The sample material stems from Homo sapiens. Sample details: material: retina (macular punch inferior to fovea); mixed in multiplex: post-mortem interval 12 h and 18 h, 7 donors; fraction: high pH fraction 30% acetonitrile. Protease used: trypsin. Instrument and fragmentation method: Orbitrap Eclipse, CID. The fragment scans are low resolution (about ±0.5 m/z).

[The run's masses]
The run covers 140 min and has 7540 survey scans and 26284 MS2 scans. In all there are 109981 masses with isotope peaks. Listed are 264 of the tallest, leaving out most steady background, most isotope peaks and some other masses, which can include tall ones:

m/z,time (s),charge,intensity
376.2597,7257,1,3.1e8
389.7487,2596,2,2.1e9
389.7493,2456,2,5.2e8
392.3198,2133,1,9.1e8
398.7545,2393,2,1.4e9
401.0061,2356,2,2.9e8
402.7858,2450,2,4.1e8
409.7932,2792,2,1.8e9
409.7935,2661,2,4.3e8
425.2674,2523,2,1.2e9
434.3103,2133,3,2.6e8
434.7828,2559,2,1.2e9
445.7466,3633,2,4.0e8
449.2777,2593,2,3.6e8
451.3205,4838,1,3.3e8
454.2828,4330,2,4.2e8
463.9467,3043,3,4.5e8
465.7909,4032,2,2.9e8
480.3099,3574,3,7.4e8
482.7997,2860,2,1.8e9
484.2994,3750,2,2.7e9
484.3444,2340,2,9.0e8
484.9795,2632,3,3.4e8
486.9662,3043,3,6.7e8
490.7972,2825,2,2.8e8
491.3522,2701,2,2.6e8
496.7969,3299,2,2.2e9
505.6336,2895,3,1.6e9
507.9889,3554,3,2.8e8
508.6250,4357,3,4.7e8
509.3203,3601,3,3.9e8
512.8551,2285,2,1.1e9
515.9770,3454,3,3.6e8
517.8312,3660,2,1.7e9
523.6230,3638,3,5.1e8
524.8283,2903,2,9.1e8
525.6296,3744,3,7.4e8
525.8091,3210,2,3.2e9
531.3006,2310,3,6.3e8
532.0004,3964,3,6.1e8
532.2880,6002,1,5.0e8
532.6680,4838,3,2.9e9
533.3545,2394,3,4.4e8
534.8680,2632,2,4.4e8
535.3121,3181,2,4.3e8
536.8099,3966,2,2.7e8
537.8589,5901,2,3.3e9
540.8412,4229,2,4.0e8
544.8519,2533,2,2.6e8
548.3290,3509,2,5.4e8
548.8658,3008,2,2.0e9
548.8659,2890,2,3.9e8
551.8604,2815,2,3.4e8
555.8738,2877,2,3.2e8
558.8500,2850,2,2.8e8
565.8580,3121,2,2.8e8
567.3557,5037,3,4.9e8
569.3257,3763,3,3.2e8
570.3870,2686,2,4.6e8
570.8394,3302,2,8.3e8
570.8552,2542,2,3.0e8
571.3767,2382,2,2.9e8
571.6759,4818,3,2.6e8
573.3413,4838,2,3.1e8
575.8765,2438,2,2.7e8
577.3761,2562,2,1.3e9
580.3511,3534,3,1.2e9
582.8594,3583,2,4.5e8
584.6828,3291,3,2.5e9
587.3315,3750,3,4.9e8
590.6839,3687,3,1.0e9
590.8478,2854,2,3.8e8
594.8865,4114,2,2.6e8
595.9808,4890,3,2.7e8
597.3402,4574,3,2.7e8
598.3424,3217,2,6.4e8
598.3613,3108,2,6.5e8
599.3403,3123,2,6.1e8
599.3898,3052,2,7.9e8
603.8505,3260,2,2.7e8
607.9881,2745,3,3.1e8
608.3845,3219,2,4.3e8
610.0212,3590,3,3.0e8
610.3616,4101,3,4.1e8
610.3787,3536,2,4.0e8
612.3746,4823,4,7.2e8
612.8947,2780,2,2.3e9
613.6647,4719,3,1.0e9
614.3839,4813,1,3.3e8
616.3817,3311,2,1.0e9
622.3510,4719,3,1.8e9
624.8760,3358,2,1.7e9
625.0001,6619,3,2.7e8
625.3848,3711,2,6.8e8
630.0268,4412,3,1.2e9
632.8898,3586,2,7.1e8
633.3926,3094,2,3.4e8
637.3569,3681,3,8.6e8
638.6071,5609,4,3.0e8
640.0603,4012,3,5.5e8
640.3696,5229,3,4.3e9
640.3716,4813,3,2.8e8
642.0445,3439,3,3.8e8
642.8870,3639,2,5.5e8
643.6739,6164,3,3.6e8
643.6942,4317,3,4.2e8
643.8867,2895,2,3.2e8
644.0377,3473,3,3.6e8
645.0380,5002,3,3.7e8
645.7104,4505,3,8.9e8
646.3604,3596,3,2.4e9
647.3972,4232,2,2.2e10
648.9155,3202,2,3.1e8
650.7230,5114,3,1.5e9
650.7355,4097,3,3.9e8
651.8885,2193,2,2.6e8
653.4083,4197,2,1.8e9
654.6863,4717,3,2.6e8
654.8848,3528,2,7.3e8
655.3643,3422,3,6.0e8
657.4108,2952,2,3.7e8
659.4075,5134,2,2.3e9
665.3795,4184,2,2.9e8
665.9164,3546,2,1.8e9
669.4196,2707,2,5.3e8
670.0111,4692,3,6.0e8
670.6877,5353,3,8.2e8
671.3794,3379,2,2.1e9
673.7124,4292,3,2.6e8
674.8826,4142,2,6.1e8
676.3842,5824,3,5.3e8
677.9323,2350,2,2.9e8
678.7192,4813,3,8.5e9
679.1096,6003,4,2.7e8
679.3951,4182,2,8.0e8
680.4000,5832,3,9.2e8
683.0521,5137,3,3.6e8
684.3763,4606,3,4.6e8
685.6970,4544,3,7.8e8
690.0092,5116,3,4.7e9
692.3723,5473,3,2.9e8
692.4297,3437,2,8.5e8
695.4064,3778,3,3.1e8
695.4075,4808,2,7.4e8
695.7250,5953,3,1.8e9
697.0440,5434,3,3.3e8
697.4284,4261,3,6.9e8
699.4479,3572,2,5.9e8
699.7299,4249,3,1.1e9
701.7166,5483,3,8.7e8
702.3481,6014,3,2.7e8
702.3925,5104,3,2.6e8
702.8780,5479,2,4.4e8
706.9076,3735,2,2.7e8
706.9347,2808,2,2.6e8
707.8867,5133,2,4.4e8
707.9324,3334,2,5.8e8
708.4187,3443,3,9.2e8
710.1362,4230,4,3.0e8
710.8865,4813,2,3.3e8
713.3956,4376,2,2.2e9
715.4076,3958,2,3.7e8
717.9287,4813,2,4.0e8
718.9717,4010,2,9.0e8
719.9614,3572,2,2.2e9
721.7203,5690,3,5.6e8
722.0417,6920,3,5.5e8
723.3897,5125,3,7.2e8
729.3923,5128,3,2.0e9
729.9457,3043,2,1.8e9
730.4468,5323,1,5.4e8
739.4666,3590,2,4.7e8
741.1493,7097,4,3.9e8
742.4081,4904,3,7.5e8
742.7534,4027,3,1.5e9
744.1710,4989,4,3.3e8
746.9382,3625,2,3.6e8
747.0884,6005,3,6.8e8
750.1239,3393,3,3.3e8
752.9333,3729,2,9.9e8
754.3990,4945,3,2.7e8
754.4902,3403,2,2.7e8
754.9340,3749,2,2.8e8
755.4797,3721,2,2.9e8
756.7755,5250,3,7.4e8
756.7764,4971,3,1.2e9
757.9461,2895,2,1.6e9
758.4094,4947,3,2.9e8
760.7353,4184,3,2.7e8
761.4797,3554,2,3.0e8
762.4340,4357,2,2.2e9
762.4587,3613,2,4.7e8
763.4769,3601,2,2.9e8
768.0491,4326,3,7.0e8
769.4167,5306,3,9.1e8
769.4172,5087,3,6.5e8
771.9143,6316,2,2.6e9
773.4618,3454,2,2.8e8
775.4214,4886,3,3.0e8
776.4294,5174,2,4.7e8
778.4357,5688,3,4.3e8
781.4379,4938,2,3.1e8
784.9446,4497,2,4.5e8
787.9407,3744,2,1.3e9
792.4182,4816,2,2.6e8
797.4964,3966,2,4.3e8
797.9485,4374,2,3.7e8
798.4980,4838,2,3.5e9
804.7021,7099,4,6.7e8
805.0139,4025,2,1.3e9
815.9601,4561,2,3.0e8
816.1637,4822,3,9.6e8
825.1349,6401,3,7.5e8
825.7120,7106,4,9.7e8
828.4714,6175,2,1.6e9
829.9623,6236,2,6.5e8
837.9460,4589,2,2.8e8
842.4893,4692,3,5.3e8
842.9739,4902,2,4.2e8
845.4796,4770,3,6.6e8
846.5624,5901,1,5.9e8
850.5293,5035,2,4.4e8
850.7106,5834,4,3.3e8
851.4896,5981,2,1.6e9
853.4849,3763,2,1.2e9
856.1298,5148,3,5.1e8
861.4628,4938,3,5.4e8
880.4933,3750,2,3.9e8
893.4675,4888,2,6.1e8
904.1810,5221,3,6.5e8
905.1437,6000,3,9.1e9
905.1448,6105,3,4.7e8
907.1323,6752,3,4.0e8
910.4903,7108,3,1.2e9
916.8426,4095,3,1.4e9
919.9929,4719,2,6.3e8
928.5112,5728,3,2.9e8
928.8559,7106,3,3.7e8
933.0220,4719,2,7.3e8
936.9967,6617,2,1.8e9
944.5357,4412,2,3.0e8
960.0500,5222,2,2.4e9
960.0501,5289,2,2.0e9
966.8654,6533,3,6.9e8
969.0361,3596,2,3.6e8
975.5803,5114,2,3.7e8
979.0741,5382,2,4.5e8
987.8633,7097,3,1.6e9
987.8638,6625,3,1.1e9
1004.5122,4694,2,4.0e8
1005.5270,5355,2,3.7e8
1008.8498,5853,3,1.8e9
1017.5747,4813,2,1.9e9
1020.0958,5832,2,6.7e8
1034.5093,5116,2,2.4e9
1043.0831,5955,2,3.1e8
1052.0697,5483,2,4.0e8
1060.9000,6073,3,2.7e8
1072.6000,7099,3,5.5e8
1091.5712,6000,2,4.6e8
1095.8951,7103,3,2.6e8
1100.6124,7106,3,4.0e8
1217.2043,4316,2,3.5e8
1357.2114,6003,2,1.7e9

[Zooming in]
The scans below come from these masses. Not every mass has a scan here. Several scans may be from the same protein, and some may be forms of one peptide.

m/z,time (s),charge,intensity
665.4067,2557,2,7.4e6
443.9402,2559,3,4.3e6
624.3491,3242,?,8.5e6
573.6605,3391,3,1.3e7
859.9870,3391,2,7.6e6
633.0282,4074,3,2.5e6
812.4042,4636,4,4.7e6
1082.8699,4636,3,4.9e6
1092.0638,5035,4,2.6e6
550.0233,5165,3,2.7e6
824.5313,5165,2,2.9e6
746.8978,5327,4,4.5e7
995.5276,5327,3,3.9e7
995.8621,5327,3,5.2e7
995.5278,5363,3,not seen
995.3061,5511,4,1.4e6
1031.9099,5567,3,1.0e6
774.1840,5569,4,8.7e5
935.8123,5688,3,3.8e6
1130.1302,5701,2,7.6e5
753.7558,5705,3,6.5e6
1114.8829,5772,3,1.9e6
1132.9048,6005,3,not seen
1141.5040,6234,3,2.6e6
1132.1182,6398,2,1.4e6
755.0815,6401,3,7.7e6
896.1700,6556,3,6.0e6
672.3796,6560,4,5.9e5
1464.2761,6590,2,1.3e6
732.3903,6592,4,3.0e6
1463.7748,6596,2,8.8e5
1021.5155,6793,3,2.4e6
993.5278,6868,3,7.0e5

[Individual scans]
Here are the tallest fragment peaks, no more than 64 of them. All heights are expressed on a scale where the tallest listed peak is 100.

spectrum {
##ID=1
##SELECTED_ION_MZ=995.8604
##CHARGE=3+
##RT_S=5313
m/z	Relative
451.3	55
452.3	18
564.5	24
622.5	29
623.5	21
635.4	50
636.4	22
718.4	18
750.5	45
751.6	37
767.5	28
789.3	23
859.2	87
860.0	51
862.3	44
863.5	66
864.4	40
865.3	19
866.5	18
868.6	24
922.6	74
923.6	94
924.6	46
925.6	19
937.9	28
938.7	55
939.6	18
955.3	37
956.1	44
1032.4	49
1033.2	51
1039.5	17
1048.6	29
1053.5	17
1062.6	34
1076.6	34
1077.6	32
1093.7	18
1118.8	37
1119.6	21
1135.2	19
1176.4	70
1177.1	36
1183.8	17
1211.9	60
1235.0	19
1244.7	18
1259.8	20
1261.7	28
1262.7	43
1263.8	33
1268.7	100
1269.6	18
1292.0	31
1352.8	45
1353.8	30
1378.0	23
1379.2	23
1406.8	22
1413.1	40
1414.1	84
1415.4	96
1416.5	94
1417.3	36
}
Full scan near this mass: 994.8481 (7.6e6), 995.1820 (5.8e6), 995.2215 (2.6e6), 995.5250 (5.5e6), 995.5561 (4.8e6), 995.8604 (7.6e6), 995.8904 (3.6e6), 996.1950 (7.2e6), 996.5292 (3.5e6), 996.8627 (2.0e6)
Rank 1: (tmtpro)-VNAEGSVDSVFSQ(deam)VC(cam)THLDALK(tmtpro), probability 50% or (tmtpro)-VNAEGSVDSVFSQVC(cam)THLDALK(tmtpro) isolated at M+1, probability 35% or (tmtpro)-VN(deam)AEGSVDSVFSQVC(cam)THLDALK(tmtpro), probability 5%
Source protein: Adenylate kinase isoenzyme 1 (AK1, P00568)
Marked peaks for the first candidate:
1176.4  b19++
863.5  y5
1211.9  b20++
451.3  y1
635.4  y3
750.5  y4
862.3  y12++ or b6
1262.7  b10
864.4  y5 M+1
1118.8  b18++
955.3  y14++
1062.6  y16++
1076.6  b8
1263.8  b10 M+1
1292.0  y21++
1048.6  a8
1261.7  y8
564.5  y2
789.3  y11++
636.4  y3 M+1
1235.0  y20++
1244.7  b10-H2O or y8-NH3
452.3  y1 M+1
718.4  b4

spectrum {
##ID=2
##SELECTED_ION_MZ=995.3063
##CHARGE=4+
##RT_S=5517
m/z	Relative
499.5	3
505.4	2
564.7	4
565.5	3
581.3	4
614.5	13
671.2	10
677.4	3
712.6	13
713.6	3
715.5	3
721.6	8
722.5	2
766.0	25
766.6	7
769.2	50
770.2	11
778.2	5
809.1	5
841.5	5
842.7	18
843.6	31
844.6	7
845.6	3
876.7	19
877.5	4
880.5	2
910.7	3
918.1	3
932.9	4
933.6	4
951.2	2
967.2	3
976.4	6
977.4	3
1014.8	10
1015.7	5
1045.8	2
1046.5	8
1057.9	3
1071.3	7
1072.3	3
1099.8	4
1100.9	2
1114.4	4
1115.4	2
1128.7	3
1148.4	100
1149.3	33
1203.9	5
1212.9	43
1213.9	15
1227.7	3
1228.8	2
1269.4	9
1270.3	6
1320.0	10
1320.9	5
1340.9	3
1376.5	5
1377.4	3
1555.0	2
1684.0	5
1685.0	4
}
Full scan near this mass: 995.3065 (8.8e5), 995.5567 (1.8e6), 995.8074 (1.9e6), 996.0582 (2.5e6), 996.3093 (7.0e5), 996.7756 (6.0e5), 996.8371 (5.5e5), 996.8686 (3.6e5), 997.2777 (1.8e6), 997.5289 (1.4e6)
Rank 1: (tmtpro)-SLPLQPGMVITIEPGIYIPEDDK(tmtpro)DAPEK(tmtpro), probability 99%
Source protein: Xaa-Pro aminopeptidase 3 (XPNPEP3, Q9NQH7)
Marked peaks:
1148.4  y15++
1212.9  y16++
843.6  b5
766.0  y15+++
876.7  y10++
842.7  b13++
614.5  b9++
1014.8  y12++
1320.0  y18++
671.2  b10++
1269.4  y17++
721.6  b11++
844.6  b5 M+1
1376.5  y19++
1684.0  b13
1099.8  y14++
1114.4  b18++
1685.0  b13 M+1
715.5  b4
1227.7  b9
677.4  y3
1340.9  b10
1128.7  b8
505.4  b2
1555.0  b12
1228.8  b9 M+1

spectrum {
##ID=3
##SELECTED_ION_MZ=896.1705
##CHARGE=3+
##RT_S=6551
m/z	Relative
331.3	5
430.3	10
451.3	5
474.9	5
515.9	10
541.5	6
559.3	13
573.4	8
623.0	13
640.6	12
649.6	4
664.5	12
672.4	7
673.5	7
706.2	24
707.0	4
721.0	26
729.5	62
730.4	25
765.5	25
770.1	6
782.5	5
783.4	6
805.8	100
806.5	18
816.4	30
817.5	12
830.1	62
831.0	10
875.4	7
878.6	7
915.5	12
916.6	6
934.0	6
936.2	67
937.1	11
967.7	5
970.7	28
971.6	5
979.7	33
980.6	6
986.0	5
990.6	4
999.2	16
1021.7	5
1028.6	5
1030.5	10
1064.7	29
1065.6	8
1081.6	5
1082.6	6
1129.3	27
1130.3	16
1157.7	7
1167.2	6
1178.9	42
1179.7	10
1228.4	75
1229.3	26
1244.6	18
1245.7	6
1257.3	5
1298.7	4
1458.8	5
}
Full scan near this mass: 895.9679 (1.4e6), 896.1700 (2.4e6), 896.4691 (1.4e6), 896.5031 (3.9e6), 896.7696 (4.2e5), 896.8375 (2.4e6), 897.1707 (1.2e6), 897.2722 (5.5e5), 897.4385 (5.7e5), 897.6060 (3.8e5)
Rank 1: (tmtpro)-K(tmtpro)AC(triox)ADVTLAELVSGLEVVGR, probability 85%
Source protein: Guanine nucleotide-binding protein G(I)/G(S)/G(T) subunit beta-3 (GNB3, P16520)
Marked peaks:
1228.4  b18++
936.2  b12++
729.5  y7
830.1  b10++
1178.9  b17++
979.7  b13++
816.4  y8
1064.7  b15++
970.7  b13-H2O++
1129.3  b16++
721.0  b8-H2O++
730.4  y7 M+1
765.5  b9++
1244.6  b6
999.2  b14-H2O++
623.0  b6++
559.3  y5
915.5  y9
664.5  b7-H2O++
817.5  y8 M+1
1030.5  b4
430.3  y4
515.9  b4++
573.4  b5++
672.4  y6
1157.7  y11
1245.7  b6 M+1
916.6  y9 M+1
1458.8  b8
1028.6  y10
331.3  y3

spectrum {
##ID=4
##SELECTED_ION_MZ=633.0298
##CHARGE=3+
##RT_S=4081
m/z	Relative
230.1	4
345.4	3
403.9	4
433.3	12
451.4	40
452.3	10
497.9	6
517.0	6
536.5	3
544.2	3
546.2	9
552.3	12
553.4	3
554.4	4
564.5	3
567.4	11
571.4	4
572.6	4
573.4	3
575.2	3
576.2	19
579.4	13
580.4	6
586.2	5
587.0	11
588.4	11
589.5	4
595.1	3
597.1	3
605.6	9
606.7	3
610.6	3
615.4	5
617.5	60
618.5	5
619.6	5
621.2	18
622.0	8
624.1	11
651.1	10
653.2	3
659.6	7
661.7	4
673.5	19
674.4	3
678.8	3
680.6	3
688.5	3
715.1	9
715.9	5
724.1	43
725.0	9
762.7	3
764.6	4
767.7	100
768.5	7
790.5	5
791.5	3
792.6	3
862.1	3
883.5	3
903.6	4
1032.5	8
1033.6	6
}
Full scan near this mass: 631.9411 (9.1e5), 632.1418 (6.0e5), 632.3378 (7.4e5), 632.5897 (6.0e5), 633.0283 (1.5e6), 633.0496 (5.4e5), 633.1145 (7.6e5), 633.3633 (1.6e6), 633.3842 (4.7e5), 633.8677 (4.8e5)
Rank 1: (tmtpro)-ALWDIETGQQK(tmtpro), probability 75%
Source protein: Guanine nucleotide-binding protein G(I)/G(S)/G(T) subunit beta-3 (GNB3, P16520), if the peptide is right
Marked peaks:
724.1  b10++
451.4  y1
579.4  y2
433.3  y5++ or y1-H2O
567.4  b7++
587.0  b8-H2O++
651.1  b9-H2O++
715.1  b10-H2O++
1032.5  b6
517.0  b6++
497.9  y6++
1033.6  b6 M+1
580.4  y2 M+1
790.5  b4
903.6  b5
554.4  y7++
764.6  y4
791.5  b4 M+1

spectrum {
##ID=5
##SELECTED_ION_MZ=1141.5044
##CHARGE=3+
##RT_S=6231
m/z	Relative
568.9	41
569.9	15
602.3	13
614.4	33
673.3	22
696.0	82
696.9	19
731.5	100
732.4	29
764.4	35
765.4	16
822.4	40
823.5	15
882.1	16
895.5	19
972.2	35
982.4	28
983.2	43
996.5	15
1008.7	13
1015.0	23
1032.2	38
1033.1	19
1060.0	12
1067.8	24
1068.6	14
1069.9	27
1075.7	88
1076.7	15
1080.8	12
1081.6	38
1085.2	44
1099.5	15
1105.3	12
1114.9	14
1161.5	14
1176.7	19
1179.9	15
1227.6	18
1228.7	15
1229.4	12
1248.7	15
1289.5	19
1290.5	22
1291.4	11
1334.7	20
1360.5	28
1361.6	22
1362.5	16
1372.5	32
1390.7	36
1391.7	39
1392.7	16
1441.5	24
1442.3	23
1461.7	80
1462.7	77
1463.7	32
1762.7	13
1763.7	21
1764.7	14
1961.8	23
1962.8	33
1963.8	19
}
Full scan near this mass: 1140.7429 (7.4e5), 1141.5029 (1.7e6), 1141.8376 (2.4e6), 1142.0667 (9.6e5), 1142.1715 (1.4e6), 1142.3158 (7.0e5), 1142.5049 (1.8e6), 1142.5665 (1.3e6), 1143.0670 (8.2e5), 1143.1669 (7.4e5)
Rank 1: (tmtpro)-SSWVMTC(cam)AYAPSGNFVAC(cam)GGLDNMC(cam)SIY, probability 90%
Source protein: Guanine nucleotide-binding protein G(I)/G(S)/G(T) subunit beta-3 (GNB3, P16520)
Marked peaks:
731.5  b10++
696.0  b9++
1461.7  b10
1462.7  b10 M+1
1391.7  b9 M+1
1032.2  b16++
1390.7  b9
764.4  b4
614.4  b8++
1962.8  y18 M+1
982.4  b15++
1360.5  y12
1067.8  b17++
1441.5  b24++ or y13-H2O
1961.8  y18
673.3  y5
1361.6  y12 M+1
1289.5  y11
895.5  b5
1227.6  b8
765.4  b4 M+1
1228.7  b8 M+1
996.5  b6

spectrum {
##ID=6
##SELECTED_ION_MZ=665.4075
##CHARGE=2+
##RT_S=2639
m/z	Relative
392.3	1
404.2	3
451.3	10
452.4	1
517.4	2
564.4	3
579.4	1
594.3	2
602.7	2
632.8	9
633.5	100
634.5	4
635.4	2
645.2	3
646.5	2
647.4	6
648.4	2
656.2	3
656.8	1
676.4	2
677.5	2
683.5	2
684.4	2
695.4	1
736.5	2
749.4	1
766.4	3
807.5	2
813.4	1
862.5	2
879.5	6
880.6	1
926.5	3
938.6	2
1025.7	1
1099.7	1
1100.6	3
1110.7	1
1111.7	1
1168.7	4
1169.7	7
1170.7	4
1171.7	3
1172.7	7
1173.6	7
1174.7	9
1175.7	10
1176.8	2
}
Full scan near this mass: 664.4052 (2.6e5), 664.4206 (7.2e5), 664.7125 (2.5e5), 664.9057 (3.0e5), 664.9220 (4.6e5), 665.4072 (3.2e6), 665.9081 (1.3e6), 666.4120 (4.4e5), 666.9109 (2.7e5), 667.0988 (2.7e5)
Rank 1: (tmtpro)-SMATAIK(tmtpro), probability 90%
Source protein: Prominin-1 (PROM1, O43490)
Marked peaks:
451.3  y1
879.5  b6
404.2  y5++
766.4  b5
564.4  y2
635.4  y3
736.5  y4
807.5  y5
452.4  y1 M+1
880.6  b6 M+1

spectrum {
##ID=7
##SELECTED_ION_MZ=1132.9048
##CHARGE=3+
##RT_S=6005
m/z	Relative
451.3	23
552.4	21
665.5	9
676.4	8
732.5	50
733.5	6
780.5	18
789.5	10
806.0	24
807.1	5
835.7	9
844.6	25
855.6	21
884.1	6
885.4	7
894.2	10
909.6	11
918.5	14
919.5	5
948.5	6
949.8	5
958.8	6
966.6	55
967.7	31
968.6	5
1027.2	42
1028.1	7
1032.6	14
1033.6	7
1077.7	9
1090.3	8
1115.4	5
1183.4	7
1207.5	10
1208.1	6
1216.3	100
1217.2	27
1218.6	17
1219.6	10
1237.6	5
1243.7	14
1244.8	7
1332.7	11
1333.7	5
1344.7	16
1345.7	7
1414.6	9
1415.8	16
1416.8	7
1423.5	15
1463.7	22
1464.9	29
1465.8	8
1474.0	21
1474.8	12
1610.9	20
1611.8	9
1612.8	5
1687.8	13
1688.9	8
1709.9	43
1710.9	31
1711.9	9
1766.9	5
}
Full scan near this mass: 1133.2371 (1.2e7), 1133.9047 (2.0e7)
Rank 1: (tmtpro)-EEILENWNMFVGSQATNYGEDLTK(tmtpro), probability 99%
Source protein: Reticulocalbin-1 (RCN1, Q15293)
Marked peaks:
1216.3  b18++
966.6  y6
732.5  b9++
1709.9  b11
1027.2  b15++
1710.9  b11 M+1
1464.9  b23-H2O++
844.6  y13++
806.0  b10++
451.3  y1
1463.7  b9
1474.0  b23++ or y23-NH3++
552.4  y2
855.6  b11++
1610.9  b10
780.5  y4
1218.6  b7
1415.8  y10
1344.7  y9
1423.5  b22++
1032.6  b6
918.5  b5
1243.7  y8
1687.8  y13
1332.7  b8
909.6  y5
789.5  b4
894.2  y14++
1219.6  b7 M+1
665.5  y3
1077.7  b16++
1611.8  b10 M+1
1090.3  y17++
676.4  b3
1688.9  y13 M+1
1416.8  y10 M+1
1345.7  y9 M+1
1033.6  b6 M+1
1183.4  y18++
948.5  y6-H2O
884.1  b12++
919.5  b5 M+1
1333.7  b8 M+1
1766.9  b12

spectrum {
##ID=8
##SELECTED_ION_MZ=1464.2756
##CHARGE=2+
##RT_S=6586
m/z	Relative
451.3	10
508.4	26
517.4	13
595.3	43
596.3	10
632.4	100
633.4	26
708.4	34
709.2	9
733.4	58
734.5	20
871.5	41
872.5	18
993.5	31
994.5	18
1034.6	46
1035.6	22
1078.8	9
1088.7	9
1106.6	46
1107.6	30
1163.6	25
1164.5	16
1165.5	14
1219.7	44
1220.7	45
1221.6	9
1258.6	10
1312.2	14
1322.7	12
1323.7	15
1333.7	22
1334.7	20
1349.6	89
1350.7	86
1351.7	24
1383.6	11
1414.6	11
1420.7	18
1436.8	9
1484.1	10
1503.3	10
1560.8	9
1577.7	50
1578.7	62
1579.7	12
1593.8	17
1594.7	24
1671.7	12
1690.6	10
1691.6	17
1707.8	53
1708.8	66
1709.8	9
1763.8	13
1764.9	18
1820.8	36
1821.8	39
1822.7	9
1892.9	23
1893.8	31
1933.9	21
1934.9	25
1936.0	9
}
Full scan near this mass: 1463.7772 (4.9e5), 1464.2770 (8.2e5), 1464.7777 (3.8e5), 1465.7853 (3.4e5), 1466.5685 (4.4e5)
Rank 1: (tmtpro)-VLDTPYLLNEDWEYYLSGK(tmtpro) isolated at M+1, probability 98%
Source protein: Prominin-1 (PROM1, O43490)
Marked peaks:
632.4  b3
1349.6  y8
1350.7  y8 M+1
1708.8  y11 M+1
733.4  b4
1707.8  y11
1577.7  b11
1106.6  b7
1034.6  y6
1219.7  b8
595.3  y3
871.5  y5
1821.8  y12 M+1
1820.8  y12
708.4  y4
1893.8  b13 M+1
993.5  b6
1107.6  b7 M+1
508.4  y2
633.4  b3 M+1
1934.9  y13 M+1
1163.6  y7
1892.9  b13
1333.7  b9
1035.6  y6 M+1
1933.9  y13
1334.7  b9 M+1
734.5  b4 M+1
872.5  y5 M+1
994.5  b6 M+1
1593.8  y10
1164.5  y7 M+1
1763.8  b12
517.4  b2
596.3  y3 M+1
451.3  y1
1088.7  b7-H2O or y15-H2O++
1560.8  b11-NH3

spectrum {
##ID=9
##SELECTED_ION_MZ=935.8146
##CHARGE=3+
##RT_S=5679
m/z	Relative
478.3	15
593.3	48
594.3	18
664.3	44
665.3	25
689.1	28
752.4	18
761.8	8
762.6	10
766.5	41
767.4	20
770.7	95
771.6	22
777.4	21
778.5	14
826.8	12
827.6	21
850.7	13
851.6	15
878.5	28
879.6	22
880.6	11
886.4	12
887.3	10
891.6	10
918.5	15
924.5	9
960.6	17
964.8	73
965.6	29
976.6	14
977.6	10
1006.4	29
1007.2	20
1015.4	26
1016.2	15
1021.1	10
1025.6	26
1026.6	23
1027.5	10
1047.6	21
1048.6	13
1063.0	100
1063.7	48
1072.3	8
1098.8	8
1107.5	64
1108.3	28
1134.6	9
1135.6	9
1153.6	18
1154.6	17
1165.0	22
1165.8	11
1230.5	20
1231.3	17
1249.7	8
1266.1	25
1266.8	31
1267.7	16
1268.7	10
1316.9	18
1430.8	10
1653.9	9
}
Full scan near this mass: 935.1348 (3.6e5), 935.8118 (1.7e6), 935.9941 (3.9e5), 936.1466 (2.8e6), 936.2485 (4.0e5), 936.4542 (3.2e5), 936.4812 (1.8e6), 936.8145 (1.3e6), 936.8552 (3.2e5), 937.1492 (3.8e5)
Rank 1: (tmtpro)-QFGEPLASNQYLQFTLADMATR, probability 99%
Source protein: Isobutyryl-CoA dehydrogenase, mitochondrial (ACAD8, Q9UKU7)
Marked peaks:
1063.0  b16-H2O++
770.7  b11++
964.8  b14++
1107.5  b17++
593.3  y5
664.3  y6
766.5  b4
1266.8  y11
878.5  y8
1025.6  y9
1015.4  b15++
665.3  y6 M+1
777.4  y7
1047.6  b7
767.4  b4 M+1
594.3  y5 M+1
1153.6  y10
1154.6  y10 M+1
1267.7  y11 M+1
478.3  y4
976.6  b6
778.5  y7 M+1
1048.6  b7 M+1
977.6  b6 M+1
1135.6  y10-H2O
1134.6  b8
1249.7  y11-NH3

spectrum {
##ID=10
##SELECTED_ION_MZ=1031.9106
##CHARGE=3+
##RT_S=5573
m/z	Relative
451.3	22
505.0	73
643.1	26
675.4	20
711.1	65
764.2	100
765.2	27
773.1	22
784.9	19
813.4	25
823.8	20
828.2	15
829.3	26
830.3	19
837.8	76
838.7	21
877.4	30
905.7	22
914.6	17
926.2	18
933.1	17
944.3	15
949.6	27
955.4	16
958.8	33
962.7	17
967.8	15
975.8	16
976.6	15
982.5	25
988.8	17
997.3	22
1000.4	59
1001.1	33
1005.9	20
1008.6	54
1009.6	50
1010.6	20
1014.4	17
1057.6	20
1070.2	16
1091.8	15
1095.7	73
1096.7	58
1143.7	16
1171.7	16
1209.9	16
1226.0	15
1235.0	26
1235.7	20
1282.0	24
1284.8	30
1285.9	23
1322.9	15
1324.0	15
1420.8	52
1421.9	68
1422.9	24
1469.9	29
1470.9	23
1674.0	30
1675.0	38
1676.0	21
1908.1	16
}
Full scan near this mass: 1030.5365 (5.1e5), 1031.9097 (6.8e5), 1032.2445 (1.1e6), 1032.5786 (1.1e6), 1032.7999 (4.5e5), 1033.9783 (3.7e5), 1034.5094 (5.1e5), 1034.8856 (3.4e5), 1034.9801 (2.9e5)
Rank 1: (tmtpro)-LAADPSVVNLGQGFPDISPPTYVK(tmtpro), probability 99%
Source protein: Kynurenine--oxoglutarate transaminase 3 (KYAT3, Q6YP21)
Marked peaks:
764.2  b13++
837.8  b14++
505.0  y6++
1095.7  y7
711.1  y10++
1000.4  b17++
1096.7  y7 M+1
1008.6  y6
1420.8  y10
1675.0  b14 M+1
958.8  b7
1674.0  b14
1284.8  b10
1469.9  b12
643.1  b10++
813.4  y12++
1470.9  b12 M+1
1285.9  b10 M+1
451.3  y1
905.7  y14++
675.4  b4
1057.6  b8
1171.7  b9
1143.7  a9

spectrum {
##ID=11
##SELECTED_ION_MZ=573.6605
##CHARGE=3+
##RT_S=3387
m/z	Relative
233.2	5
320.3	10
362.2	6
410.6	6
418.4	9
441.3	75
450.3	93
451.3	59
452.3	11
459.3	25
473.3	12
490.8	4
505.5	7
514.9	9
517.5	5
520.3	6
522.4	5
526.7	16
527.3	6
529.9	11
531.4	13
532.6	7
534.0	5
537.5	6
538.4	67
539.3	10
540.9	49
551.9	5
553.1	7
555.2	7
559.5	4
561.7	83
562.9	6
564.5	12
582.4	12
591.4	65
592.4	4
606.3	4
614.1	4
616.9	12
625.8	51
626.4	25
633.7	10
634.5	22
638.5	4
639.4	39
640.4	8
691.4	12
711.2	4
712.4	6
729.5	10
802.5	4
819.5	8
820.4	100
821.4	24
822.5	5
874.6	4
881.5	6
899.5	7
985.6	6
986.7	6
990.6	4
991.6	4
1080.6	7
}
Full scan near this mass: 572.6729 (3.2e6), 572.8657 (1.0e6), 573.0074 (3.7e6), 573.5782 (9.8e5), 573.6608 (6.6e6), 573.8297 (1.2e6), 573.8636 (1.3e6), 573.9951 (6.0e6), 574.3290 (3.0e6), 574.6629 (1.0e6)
Rank 1: (tmtpro)-LIC(cam)EPYTSK(tmtpro), probability 99%
Source protein: Prominin-1 (PROM1, O43490)
Marked peaks:
820.4  b4
450.3  y5++
441.3  y5-H2O++
538.4  y2
591.4  b7++
451.3  y1
625.8  b8-H2O++
540.9  b6++
639.4  y3
459.3  b5++
821.4  b4 M+1
531.4  b2
582.4  b7-H2O++
691.4  b3
452.3  y1 M+1
320.3  y3++
539.3  y2 M+1
514.9  y6++
418.4  b1
640.4  y3 M+1
1080.6  b6
881.5  y5-H2O
520.3  y2-H2O

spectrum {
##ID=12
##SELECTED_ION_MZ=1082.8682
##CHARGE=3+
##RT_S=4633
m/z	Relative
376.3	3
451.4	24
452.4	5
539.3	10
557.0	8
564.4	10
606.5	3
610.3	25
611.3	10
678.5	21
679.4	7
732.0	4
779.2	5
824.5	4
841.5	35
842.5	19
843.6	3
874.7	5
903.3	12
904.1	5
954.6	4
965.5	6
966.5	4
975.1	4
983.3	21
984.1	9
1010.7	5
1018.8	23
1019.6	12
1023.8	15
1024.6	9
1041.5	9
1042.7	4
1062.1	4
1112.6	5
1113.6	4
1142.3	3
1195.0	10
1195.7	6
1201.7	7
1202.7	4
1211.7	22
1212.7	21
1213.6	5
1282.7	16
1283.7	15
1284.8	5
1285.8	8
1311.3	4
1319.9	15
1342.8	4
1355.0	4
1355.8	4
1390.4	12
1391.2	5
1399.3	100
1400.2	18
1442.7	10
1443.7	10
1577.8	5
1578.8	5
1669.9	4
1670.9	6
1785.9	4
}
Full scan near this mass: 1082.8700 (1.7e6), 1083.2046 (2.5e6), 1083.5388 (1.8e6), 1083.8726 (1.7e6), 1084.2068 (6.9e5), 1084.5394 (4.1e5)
Rank 1: (tmtpro)-AYAPSGNFVAC(cam)GGLDNM(ox)C(cam)SIYNLK(tmtpro), probability 99%
Source protein: Guanine nucleotide-binding protein G(I)/G(S)/G(T) subunit beta-3 (GNB3, P16520)
Marked peaks:
841.5  y4
610.3  b3
451.4  y1
1018.8  y15++
1211.7  b9
678.5  y3
1212.7  b9 M+1
983.3  y14++
842.5  y4 M+1
1282.7  b10
1023.8  b17++
1283.7  b10 M+1
903.3  y13++
564.4  y2
1443.7  b11 M+1
611.3  b3 M+1
1442.7  b11
539.3  b2
557.0  b8++
1201.7  y7
965.5  b7
1112.6  b8
1578.8  y10 M+1
1577.8  y10
874.7  y12++
779.2  b13++
452.4  y1 M+1
1202.7  y7 M+1
954.6  y5
732.0  y9++
966.5  b7 M+1
1113.6  b8 M+1
1669.9  b14
824.5  y4-NH3
376.3  b1

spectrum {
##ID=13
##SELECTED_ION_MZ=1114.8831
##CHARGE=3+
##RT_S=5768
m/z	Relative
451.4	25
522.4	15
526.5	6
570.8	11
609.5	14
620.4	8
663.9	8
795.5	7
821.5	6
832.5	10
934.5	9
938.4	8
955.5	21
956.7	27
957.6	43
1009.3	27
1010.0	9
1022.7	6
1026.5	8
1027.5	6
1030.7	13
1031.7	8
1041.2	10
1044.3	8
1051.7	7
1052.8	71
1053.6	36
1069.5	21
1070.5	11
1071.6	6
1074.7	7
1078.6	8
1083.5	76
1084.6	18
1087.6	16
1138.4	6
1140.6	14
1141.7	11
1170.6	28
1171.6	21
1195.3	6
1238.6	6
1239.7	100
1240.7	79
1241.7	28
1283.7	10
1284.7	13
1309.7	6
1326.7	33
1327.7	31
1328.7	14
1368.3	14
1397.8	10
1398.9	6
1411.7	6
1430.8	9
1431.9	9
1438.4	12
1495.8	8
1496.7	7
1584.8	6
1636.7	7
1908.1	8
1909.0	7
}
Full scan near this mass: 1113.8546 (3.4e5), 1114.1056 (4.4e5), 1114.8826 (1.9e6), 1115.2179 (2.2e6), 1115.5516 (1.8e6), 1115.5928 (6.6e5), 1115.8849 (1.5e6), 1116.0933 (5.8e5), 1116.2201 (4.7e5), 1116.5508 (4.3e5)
Rank 1: (tmtpro)-TGDC(cam)MSLAVSPDFNLFISGAC(cam)DASAK(tmtpro), probability 99%
Source protein: Guanine nucleotide-binding protein G(I)/G(S)/G(T) subunit beta-3 (GNB3, P16520)
Marked peaks:
1239.7  b9
1240.7  b9 M+1
1083.5  y8
1052.8  y17++
1326.7  b10
1327.7  b10 M+1
1170.6  y9
1009.3  y16++
451.4  y1
955.5  y6
1069.5  b7
1171.6  y9 M+1
1084.6  y8 M+1
522.4  y2
1140.6  b8
609.5  y3
1030.7  b16++
1141.7  b8 M+1
570.8  b8++
1070.5  b7 M+1
1283.7  y10
1431.9  y24-H2O++
1430.8  y11
620.4  b9++
1026.5  y7
663.9  b10++
938.4  b6-H2O
795.5  y5
1027.5  y7 M+1

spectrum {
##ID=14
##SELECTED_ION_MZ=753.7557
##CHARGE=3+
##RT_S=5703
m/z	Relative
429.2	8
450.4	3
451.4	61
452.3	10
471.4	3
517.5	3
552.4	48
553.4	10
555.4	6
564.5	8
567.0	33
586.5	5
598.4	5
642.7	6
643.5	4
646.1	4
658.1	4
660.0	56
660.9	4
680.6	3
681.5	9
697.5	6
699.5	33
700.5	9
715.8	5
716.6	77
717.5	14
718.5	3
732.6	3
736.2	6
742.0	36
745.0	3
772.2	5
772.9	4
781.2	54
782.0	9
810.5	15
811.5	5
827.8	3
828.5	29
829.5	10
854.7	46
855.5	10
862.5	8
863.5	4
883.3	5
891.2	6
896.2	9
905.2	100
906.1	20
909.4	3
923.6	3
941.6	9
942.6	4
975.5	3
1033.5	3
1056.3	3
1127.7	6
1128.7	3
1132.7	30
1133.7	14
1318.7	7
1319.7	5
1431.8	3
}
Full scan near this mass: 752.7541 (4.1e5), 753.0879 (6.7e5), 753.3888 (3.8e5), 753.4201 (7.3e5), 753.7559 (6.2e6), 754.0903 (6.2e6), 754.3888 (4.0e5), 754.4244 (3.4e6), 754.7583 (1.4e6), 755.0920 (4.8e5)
Rank 1: (tmtpro)-IEGLDSNVWIEFTK(tmtpro), probability 99%
Source protein: Kynurenine--oxoglutarate transaminase 3 (KYAT3, Q6YP21)
Marked peaks:
905.2  b13++
716.6  b10++
451.4  y1
660.0  b9++
781.2  b11++
552.4  y2
854.7  b12++
699.5  y3
567.0  b8++
1132.7  b8
828.5  y4
810.5  y4-H2O
1133.7  b8 M+1
829.5  y4 M+1
452.3  y1 M+1
553.4  y2 M+1
896.2  b13-H2O++
700.5  y3 M+1
681.5  y3-H2O
941.6  y5
564.5  y6++
1318.7  b9
1127.7  y6
586.5  b3-H2O
1319.7  b9 M+1
942.6  y5 M+1
1431.8  b10
1033.5  b7
923.6  y5-H2O
517.5  b7++
1128.7  y6 M+1
471.4  y5++

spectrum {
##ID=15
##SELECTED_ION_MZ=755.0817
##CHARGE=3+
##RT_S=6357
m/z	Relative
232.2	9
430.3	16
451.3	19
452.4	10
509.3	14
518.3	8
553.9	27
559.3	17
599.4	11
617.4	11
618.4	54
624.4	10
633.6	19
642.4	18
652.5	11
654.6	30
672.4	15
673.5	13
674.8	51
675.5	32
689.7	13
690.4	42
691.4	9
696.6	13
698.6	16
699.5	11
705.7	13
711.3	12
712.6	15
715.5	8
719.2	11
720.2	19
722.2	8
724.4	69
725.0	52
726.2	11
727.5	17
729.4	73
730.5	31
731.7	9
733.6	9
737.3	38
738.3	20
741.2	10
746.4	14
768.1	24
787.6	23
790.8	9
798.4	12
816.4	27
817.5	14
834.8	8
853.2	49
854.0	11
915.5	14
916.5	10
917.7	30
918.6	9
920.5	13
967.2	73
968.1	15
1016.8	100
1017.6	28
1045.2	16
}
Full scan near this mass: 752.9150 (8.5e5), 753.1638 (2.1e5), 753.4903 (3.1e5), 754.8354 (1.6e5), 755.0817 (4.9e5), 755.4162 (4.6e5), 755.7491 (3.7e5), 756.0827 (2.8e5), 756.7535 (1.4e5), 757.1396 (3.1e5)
Against scan 3, the neutral mass is about 423.27 Da lighter. The peaks in common include scan 3's y4, y5, y6, y7, y8 and y9. Moved by the same mass, divided by the ion's charge: scan 3's b10++ to 618.4 (b9++ here), b12++ to 724.4 (b11++ here), b13++ to 768.1 (b12++ here), b15++ to 853.2 (b14++ here), b16++ to 917.7 (b15++ here).
Rank 1: (tmtpro)-AC(cam)ADVTLAELVSGLEVVGR, probability 90%
Source protein: Guanine nucleotide-binding protein G(I)/G(S)/G(T) subunit beta-3 (GNB3, P16520)
Marked peaks:
1016.8  b17++
729.4  y7
967.2  b16++
724.4  b11++
618.4  b9++
674.8  b10++
853.2  b14++
730.5  y7 M+1
917.7  b15++
816.4  y8
768.1  b12++
787.6  b13-H2O++
559.3  y5
1045.2  b18++
430.3  y4
672.4  y6
915.5  y9
817.5  y8 M+1
798.4  y8-H2O
916.5  y9 M+1
232.2  y2
722.2  y14++ or b4
518.3  b2-H2O or b7++

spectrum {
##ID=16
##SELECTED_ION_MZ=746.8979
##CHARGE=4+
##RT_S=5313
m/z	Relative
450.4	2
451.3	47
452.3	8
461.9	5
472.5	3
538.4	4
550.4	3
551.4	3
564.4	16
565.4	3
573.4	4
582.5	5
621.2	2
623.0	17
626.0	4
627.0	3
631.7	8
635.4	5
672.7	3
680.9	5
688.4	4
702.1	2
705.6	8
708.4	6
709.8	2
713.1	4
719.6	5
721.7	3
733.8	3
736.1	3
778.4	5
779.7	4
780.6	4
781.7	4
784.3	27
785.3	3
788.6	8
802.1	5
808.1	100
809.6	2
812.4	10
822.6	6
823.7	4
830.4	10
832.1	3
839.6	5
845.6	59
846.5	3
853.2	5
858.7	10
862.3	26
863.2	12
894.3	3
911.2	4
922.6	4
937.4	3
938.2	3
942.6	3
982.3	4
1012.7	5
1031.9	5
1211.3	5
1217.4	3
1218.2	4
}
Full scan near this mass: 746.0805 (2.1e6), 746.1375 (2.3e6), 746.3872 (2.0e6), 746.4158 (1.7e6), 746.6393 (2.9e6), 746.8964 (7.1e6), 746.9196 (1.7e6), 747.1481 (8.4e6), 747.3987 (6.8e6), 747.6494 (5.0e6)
Rank 1: (tmtpro)-VNAEGSVDSVFSQVC(cam)THLDALK(tmtpro), probability 99%
Source protein: Adenylate kinase isoenzyme 1 (AK1, P00568)
Marked peaks:
451.3  y1
862.3  y12++ or b14++
564.4  y2
452.3  y1 M+1
788.6  y11++
635.4  y3
565.4  y2 M+1

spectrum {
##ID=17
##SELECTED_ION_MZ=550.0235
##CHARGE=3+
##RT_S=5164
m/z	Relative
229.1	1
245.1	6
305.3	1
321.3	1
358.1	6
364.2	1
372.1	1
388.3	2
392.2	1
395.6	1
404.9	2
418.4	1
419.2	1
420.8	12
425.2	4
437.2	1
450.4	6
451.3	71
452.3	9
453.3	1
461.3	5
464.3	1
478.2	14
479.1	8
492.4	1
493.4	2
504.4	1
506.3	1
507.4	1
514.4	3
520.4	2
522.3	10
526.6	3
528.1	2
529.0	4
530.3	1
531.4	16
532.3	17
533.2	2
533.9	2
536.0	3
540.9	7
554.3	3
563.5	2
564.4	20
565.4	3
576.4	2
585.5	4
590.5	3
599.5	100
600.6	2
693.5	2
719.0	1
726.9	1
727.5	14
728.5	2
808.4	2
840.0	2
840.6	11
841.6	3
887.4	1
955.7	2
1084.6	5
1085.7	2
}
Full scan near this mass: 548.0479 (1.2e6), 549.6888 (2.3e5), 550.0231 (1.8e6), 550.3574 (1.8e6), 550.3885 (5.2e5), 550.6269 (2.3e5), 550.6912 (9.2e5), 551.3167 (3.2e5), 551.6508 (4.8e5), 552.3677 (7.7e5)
Rank 1: (tmtpro)-IIPVLDEIK(tmtpro), probability 99%
Source protein: Prominin-1 (PROM1, O43490)
Marked peaks:
599.5  b8++
451.3  y1
564.4  y2
531.4  b2
727.5  b4
478.2  b6++
420.8  b5++
840.6  b5
452.3  y1 M+1
1084.6  b7
461.3  y5++
841.6  b5 M+1
565.4  y2 M+1
590.5  b8-H2O++
728.5  b4 M+1
404.9  y4++
1085.7  b7 M+1
955.7  b6

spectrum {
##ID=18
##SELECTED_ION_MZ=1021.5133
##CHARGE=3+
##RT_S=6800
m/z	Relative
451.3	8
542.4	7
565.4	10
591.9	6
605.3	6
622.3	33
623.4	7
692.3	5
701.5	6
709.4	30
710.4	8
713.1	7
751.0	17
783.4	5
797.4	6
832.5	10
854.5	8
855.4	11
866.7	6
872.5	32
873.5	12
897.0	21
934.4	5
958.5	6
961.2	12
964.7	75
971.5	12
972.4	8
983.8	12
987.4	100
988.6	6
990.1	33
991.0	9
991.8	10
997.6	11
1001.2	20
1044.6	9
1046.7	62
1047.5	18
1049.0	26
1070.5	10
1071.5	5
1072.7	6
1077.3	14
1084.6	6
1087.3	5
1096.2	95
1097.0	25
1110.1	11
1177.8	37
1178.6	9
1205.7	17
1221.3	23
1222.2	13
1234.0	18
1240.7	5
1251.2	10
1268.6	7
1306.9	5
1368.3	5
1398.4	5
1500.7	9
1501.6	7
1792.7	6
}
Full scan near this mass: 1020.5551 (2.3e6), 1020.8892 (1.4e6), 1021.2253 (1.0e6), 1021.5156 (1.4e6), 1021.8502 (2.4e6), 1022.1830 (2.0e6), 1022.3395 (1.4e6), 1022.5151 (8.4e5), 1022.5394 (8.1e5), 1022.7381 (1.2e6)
Rank 1: (tmtpro)-YDTLC(cam)ISDEVYEWLVYSGNK(tmtpro), probability 99%
Source protein: Kynurenine--oxoglutarate transaminase 3 (KYAT3, Q6YP21)
Marked peaks:
1096.2  b15++
1046.7  b14++
1177.8  b16++
622.3  y3
990.1  b13++
872.5  y5
709.4  y4
1221.3  b17++
897.0  b12++
751.0  b10++
873.5  y5 M+1
971.5  y6
855.4  y5-NH3
565.4  y2
1070.5  b6
832.5  b11++
1500.7  b10
1044.6  y15-H2O++
972.4  y6 M+1
710.4  y4 M+1
451.3  y1
854.5  y5-H2O
623.4  y3 M+1
1501.6  b10 M+1
1084.6  y7
605.3  y3-NH3
797.4  b4
1792.7  b12
1071.5  b6 M+1
692.3  y4-NH3
1306.9  b19++

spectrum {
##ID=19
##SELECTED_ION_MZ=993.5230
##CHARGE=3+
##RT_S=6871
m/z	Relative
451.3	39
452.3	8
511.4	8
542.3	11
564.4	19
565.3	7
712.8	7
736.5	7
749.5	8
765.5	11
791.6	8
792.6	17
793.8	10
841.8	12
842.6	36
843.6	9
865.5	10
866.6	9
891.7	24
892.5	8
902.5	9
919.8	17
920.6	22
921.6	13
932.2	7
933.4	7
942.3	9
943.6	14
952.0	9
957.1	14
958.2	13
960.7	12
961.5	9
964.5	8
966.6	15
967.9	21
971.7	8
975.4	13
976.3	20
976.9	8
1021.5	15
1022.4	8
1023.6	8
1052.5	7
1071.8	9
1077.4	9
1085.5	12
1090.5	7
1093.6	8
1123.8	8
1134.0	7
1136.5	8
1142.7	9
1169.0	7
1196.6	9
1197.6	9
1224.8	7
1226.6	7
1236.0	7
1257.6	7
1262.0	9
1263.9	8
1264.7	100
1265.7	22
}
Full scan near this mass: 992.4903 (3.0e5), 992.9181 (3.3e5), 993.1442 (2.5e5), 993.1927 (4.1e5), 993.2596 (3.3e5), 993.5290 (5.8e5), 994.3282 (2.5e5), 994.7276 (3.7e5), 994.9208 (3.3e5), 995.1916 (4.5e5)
Rank 1: no reliable match

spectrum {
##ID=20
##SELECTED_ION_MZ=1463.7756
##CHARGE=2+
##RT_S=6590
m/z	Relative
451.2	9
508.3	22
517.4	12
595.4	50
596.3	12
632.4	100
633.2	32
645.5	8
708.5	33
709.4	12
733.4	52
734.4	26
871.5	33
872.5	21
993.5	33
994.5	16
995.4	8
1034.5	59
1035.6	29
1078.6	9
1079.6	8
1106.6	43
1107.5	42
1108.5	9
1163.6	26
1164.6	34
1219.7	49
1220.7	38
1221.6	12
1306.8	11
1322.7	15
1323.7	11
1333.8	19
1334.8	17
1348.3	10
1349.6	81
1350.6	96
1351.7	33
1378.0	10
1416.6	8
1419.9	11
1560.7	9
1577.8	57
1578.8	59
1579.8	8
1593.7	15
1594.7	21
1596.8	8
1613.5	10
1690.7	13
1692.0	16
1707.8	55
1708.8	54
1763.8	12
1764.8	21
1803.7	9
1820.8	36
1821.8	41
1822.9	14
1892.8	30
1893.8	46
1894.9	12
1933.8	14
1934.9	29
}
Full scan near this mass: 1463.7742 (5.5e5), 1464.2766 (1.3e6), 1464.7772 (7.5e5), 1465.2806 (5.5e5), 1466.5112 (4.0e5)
Rank 1: (tmtpro)-VLDTPYLLNEDWEYYLSGK(tmtpro), probability 99%
Source protein: Prominin-1 (PROM1, O43490)
Marked peaks:
632.4  b3
1349.6  y8
1034.5  y6
1578.8  b11 M+1
1577.8  b11
1707.8  y11
1708.8  y11 M+1
733.4  b4
595.4  y3
1219.7  b8
1106.6  b7
1821.8  y12 M+1
1220.7  b8 M+1
1820.8  y12
993.5  b6
871.5  y5
708.5  y4
633.2  b3 M+1
1892.8  b13
1035.6  y6 M+1
1163.6  y7
734.4  b4 M+1
508.3  y2
872.5  y5 M+1
1333.8  b9
1334.8  b9 M+1
994.5  b6 M+1
1593.7  y10
1933.8  y13
1690.7  y11-NH3
517.4  b2
1763.8  b12
596.3  y3 M+1
709.4  y4 M+1
451.2  y1
1560.7  b11-NH3
1803.7  y12-NH3
1078.6  a7

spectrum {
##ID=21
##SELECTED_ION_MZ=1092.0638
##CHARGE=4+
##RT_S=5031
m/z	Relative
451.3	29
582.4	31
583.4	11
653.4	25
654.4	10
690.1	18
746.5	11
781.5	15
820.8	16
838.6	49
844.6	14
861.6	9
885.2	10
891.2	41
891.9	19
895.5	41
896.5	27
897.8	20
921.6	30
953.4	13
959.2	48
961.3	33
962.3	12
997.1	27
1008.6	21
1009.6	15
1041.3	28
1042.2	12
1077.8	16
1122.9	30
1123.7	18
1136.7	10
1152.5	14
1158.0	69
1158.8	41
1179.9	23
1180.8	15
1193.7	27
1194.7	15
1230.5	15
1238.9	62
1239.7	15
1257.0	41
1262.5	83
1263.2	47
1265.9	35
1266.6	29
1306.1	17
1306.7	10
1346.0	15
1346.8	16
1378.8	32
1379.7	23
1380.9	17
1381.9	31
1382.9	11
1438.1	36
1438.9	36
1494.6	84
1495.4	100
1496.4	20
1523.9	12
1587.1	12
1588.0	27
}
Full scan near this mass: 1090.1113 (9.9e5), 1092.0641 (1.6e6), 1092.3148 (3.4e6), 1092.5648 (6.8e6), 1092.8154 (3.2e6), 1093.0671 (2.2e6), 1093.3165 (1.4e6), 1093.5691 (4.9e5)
Rank 1: (tmtpro)-VVPENLGLQEGTHELC(cam)YNTAC(cam)ALIGQGQLNQAMK(tmtpro), probability 99%
Source protein: Signal recognition particle subunit SRP72 (SRP72, O76094)
Marked peaks:
1494.6  b24++
838.6  y13++
895.5  y5
1438.1  b23++
1265.9  b20++
961.3  b15++
1378.8  y10
582.4  y2
1122.9  b17++
451.3  y1
1041.3  b16++
896.5  y5 M+1
1193.7  y8
1588.0  y12-NH3
653.4  y3
1179.9  b18++
1379.7  y10 M+1
1008.6  y6
690.1  y10++
781.5  y4
1346.0  b21++
1194.7  y8 M+1
1009.6  y6 M+1
1230.5  b19++
1523.9  b12-H2O
1587.1  b26++
746.5  y11++
583.4  y2 M+1
654.4  y3 M+1
1136.7  y7

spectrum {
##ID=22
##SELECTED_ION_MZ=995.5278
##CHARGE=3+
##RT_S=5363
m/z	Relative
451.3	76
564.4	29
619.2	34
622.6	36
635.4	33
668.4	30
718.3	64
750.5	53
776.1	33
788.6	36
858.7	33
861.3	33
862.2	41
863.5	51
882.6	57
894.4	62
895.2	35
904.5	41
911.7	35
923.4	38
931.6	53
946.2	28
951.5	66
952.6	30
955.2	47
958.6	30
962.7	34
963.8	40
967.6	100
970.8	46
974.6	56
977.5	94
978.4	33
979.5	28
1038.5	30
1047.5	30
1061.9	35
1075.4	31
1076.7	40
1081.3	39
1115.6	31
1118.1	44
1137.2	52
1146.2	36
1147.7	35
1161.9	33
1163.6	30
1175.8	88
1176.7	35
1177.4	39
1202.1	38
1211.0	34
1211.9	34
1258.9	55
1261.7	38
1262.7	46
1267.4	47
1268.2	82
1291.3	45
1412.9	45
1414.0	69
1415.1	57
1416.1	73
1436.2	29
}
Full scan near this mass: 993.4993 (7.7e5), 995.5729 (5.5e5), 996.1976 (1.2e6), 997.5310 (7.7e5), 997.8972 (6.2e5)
The same neutral mass as scan 16, at another charge. The peaks in common include that scan's y1, y2, y3 and y11++.
Rank 1: (tmtpro)-VNAEGSVDSVFSQVC(cam)THLDALK(tmtpro), probability 99%
Source protein: Adenylate kinase isoenzyme 1 (AK1, P00568)
Marked peaks:
1175.8  b19++
451.3  y1
718.3  b4
750.5  y4
863.5  y5
955.2  y14++
1262.7  b10
1291.3  y21++
1118.1  b18++
1076.7  b8
1261.7  y8
788.6  y11++
1061.9  b17++ or y16++
911.7  y13++
1211.0  b20++
635.4  y3
1163.6  b9
564.4  y2
946.2  y14-H2O++

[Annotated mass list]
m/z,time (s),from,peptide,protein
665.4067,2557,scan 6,(tmtpro)-SMATAIK(tmtpro),PROM1
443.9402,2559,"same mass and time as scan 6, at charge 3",(tmtpro)-SMATAIK(tmtpro),PROM1
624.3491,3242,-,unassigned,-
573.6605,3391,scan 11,(tmtpro)-LIC(cam)EPYTSK(tmtpro),PROM1
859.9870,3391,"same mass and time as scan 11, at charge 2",(tmtpro)-LIC(cam)EPYTSK(tmtpro),PROM1
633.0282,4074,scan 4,(tmtpro)-ALWDIETGQQK(tmtpro) (uncertain),"GNB3, if the peptide is right"
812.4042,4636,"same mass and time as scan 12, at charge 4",(tmtpro)-AYAPSGNFVAC(cam)GGLDNM(ox)C(cam)SIYNLK(tmtpro),GNB3
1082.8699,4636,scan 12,(tmtpro)-AYAPSGNFVAC(cam)GGLDNM(ox)C(cam)SIYNLK(tmtpro),GNB3
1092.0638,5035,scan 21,(tmtpro)-VVPENLGLQEGTHELC(cam)YNTAC(cam)ALIGQGQLNQAMK(tmtpro),SRP72
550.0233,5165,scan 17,(tmtpro)-IIPVLDEIK(tmtpro),PROM1
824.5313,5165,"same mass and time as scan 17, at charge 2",(tmtpro)-IIPVLDEIK(tmtpro),PROM1
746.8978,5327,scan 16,(tmtpro)-VNAEGSVDSVFSQVC(cam)THLDALK(tmtpro),AK1
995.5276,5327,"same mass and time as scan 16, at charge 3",(tmtpro)-VNAEGSVDSVFSQVC(cam)THLDALK(tmtpro),AK1
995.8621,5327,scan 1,(tmtpro)-VNAEGSVDSVFSQ(deam)VC(cam)THLDALK(tmtpro) (modification uncertain),AK1
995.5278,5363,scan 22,(tmtpro)-VNAEGSVDSVFSQVC(cam)THLDALK(tmtpro),AK1
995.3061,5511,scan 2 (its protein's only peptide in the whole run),(tmtpro)-SLPLQPGMVITIEPGIYIPEDDK(tmtpro)DAPEK(tmtpro),XPNPEP3 (rests on one peptide)
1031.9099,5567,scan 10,(tmtpro)-LAADPSVVNLGQGFPDISPPTYVK(tmtpro),KYAT3
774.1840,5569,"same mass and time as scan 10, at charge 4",(tmtpro)-LAADPSVVNLGQGFPDISPPTYVK(tmtpro),KYAT3
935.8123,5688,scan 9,(tmtpro)-QFGEPLASNQYLQFTLADMATR,ACAD8
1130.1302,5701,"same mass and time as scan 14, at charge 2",(tmtpro)-IEGLDSNVWIEFTK(tmtpro),KYAT3
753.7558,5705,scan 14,(tmtpro)-IEGLDSNVWIEFTK(tmtpro),KYAT3
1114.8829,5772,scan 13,(tmtpro)-TGDC(cam)MSLAVSPDFNLFISGAC(cam)DASAK(tmtpro),GNB3
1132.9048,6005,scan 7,(tmtpro)-EEILENWNMFVGSQATNYGEDLTK(tmtpro),RCN1
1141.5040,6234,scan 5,(tmtpro)-SSWVMTC(cam)AYAPSGNFVAC(cam)GGLDNMC(cam)SIY,GNB3
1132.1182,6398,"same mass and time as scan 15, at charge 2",(tmtpro)-AC(cam)ADVTLAELVSGLEVVGR,GNB3
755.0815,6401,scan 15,(tmtpro)-AC(cam)ADVTLAELVSGLEVVGR,GNB3
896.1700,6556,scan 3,(tmtpro)-K(tmtpro)AC(triox)ADVTLAELVSGLEVVGR,GNB3
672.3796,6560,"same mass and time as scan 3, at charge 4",(tmtpro)-K(tmtpro)AC(triox)ADVTLAELVSGLEVVGR,GNB3
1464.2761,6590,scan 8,(tmtpro)-VLDTPYLLNEDWEYYLSGK(tmtpro) isolated at M+1,PROM1
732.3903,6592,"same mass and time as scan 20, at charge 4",(tmtpro)-VLDTPYLLNEDWEYYLSGK(tmtpro),PROM1
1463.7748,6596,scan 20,(tmtpro)-VLDTPYLLNEDWEYYLSGK(tmtpro),PROM1
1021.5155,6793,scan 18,(tmtpro)-YDTLC(cam)ISDEVYEWLVYSGNK(tmtpro),KYAT3
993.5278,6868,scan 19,unassigned,-

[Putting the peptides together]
- Scans 3, 5, 12, 13 and 15: 5 peptides of Guanine nucleotide-binding protein G(I)/G(S)/G(T) subunit beta-3 (GNB3, P16520). These scans cover residues 23-42, 97-127 and 184-209 of its 340 residues. Scan 4 may belong here too.
- Scans 6, 8, 11, 17 and 20: 4 peptides of Prominin-1 (PROM1, O43490). These scans cover residues 249-264, 514-522 and 527-545 of its 865 residues.
- Scans 10, 14 and 18: 3 peptides of Kynurenine--oxoglutarate transaminase 3 (KYAT3, Q6YP21). These scans cover residues 45-82 and 239-258 of its 454 residues.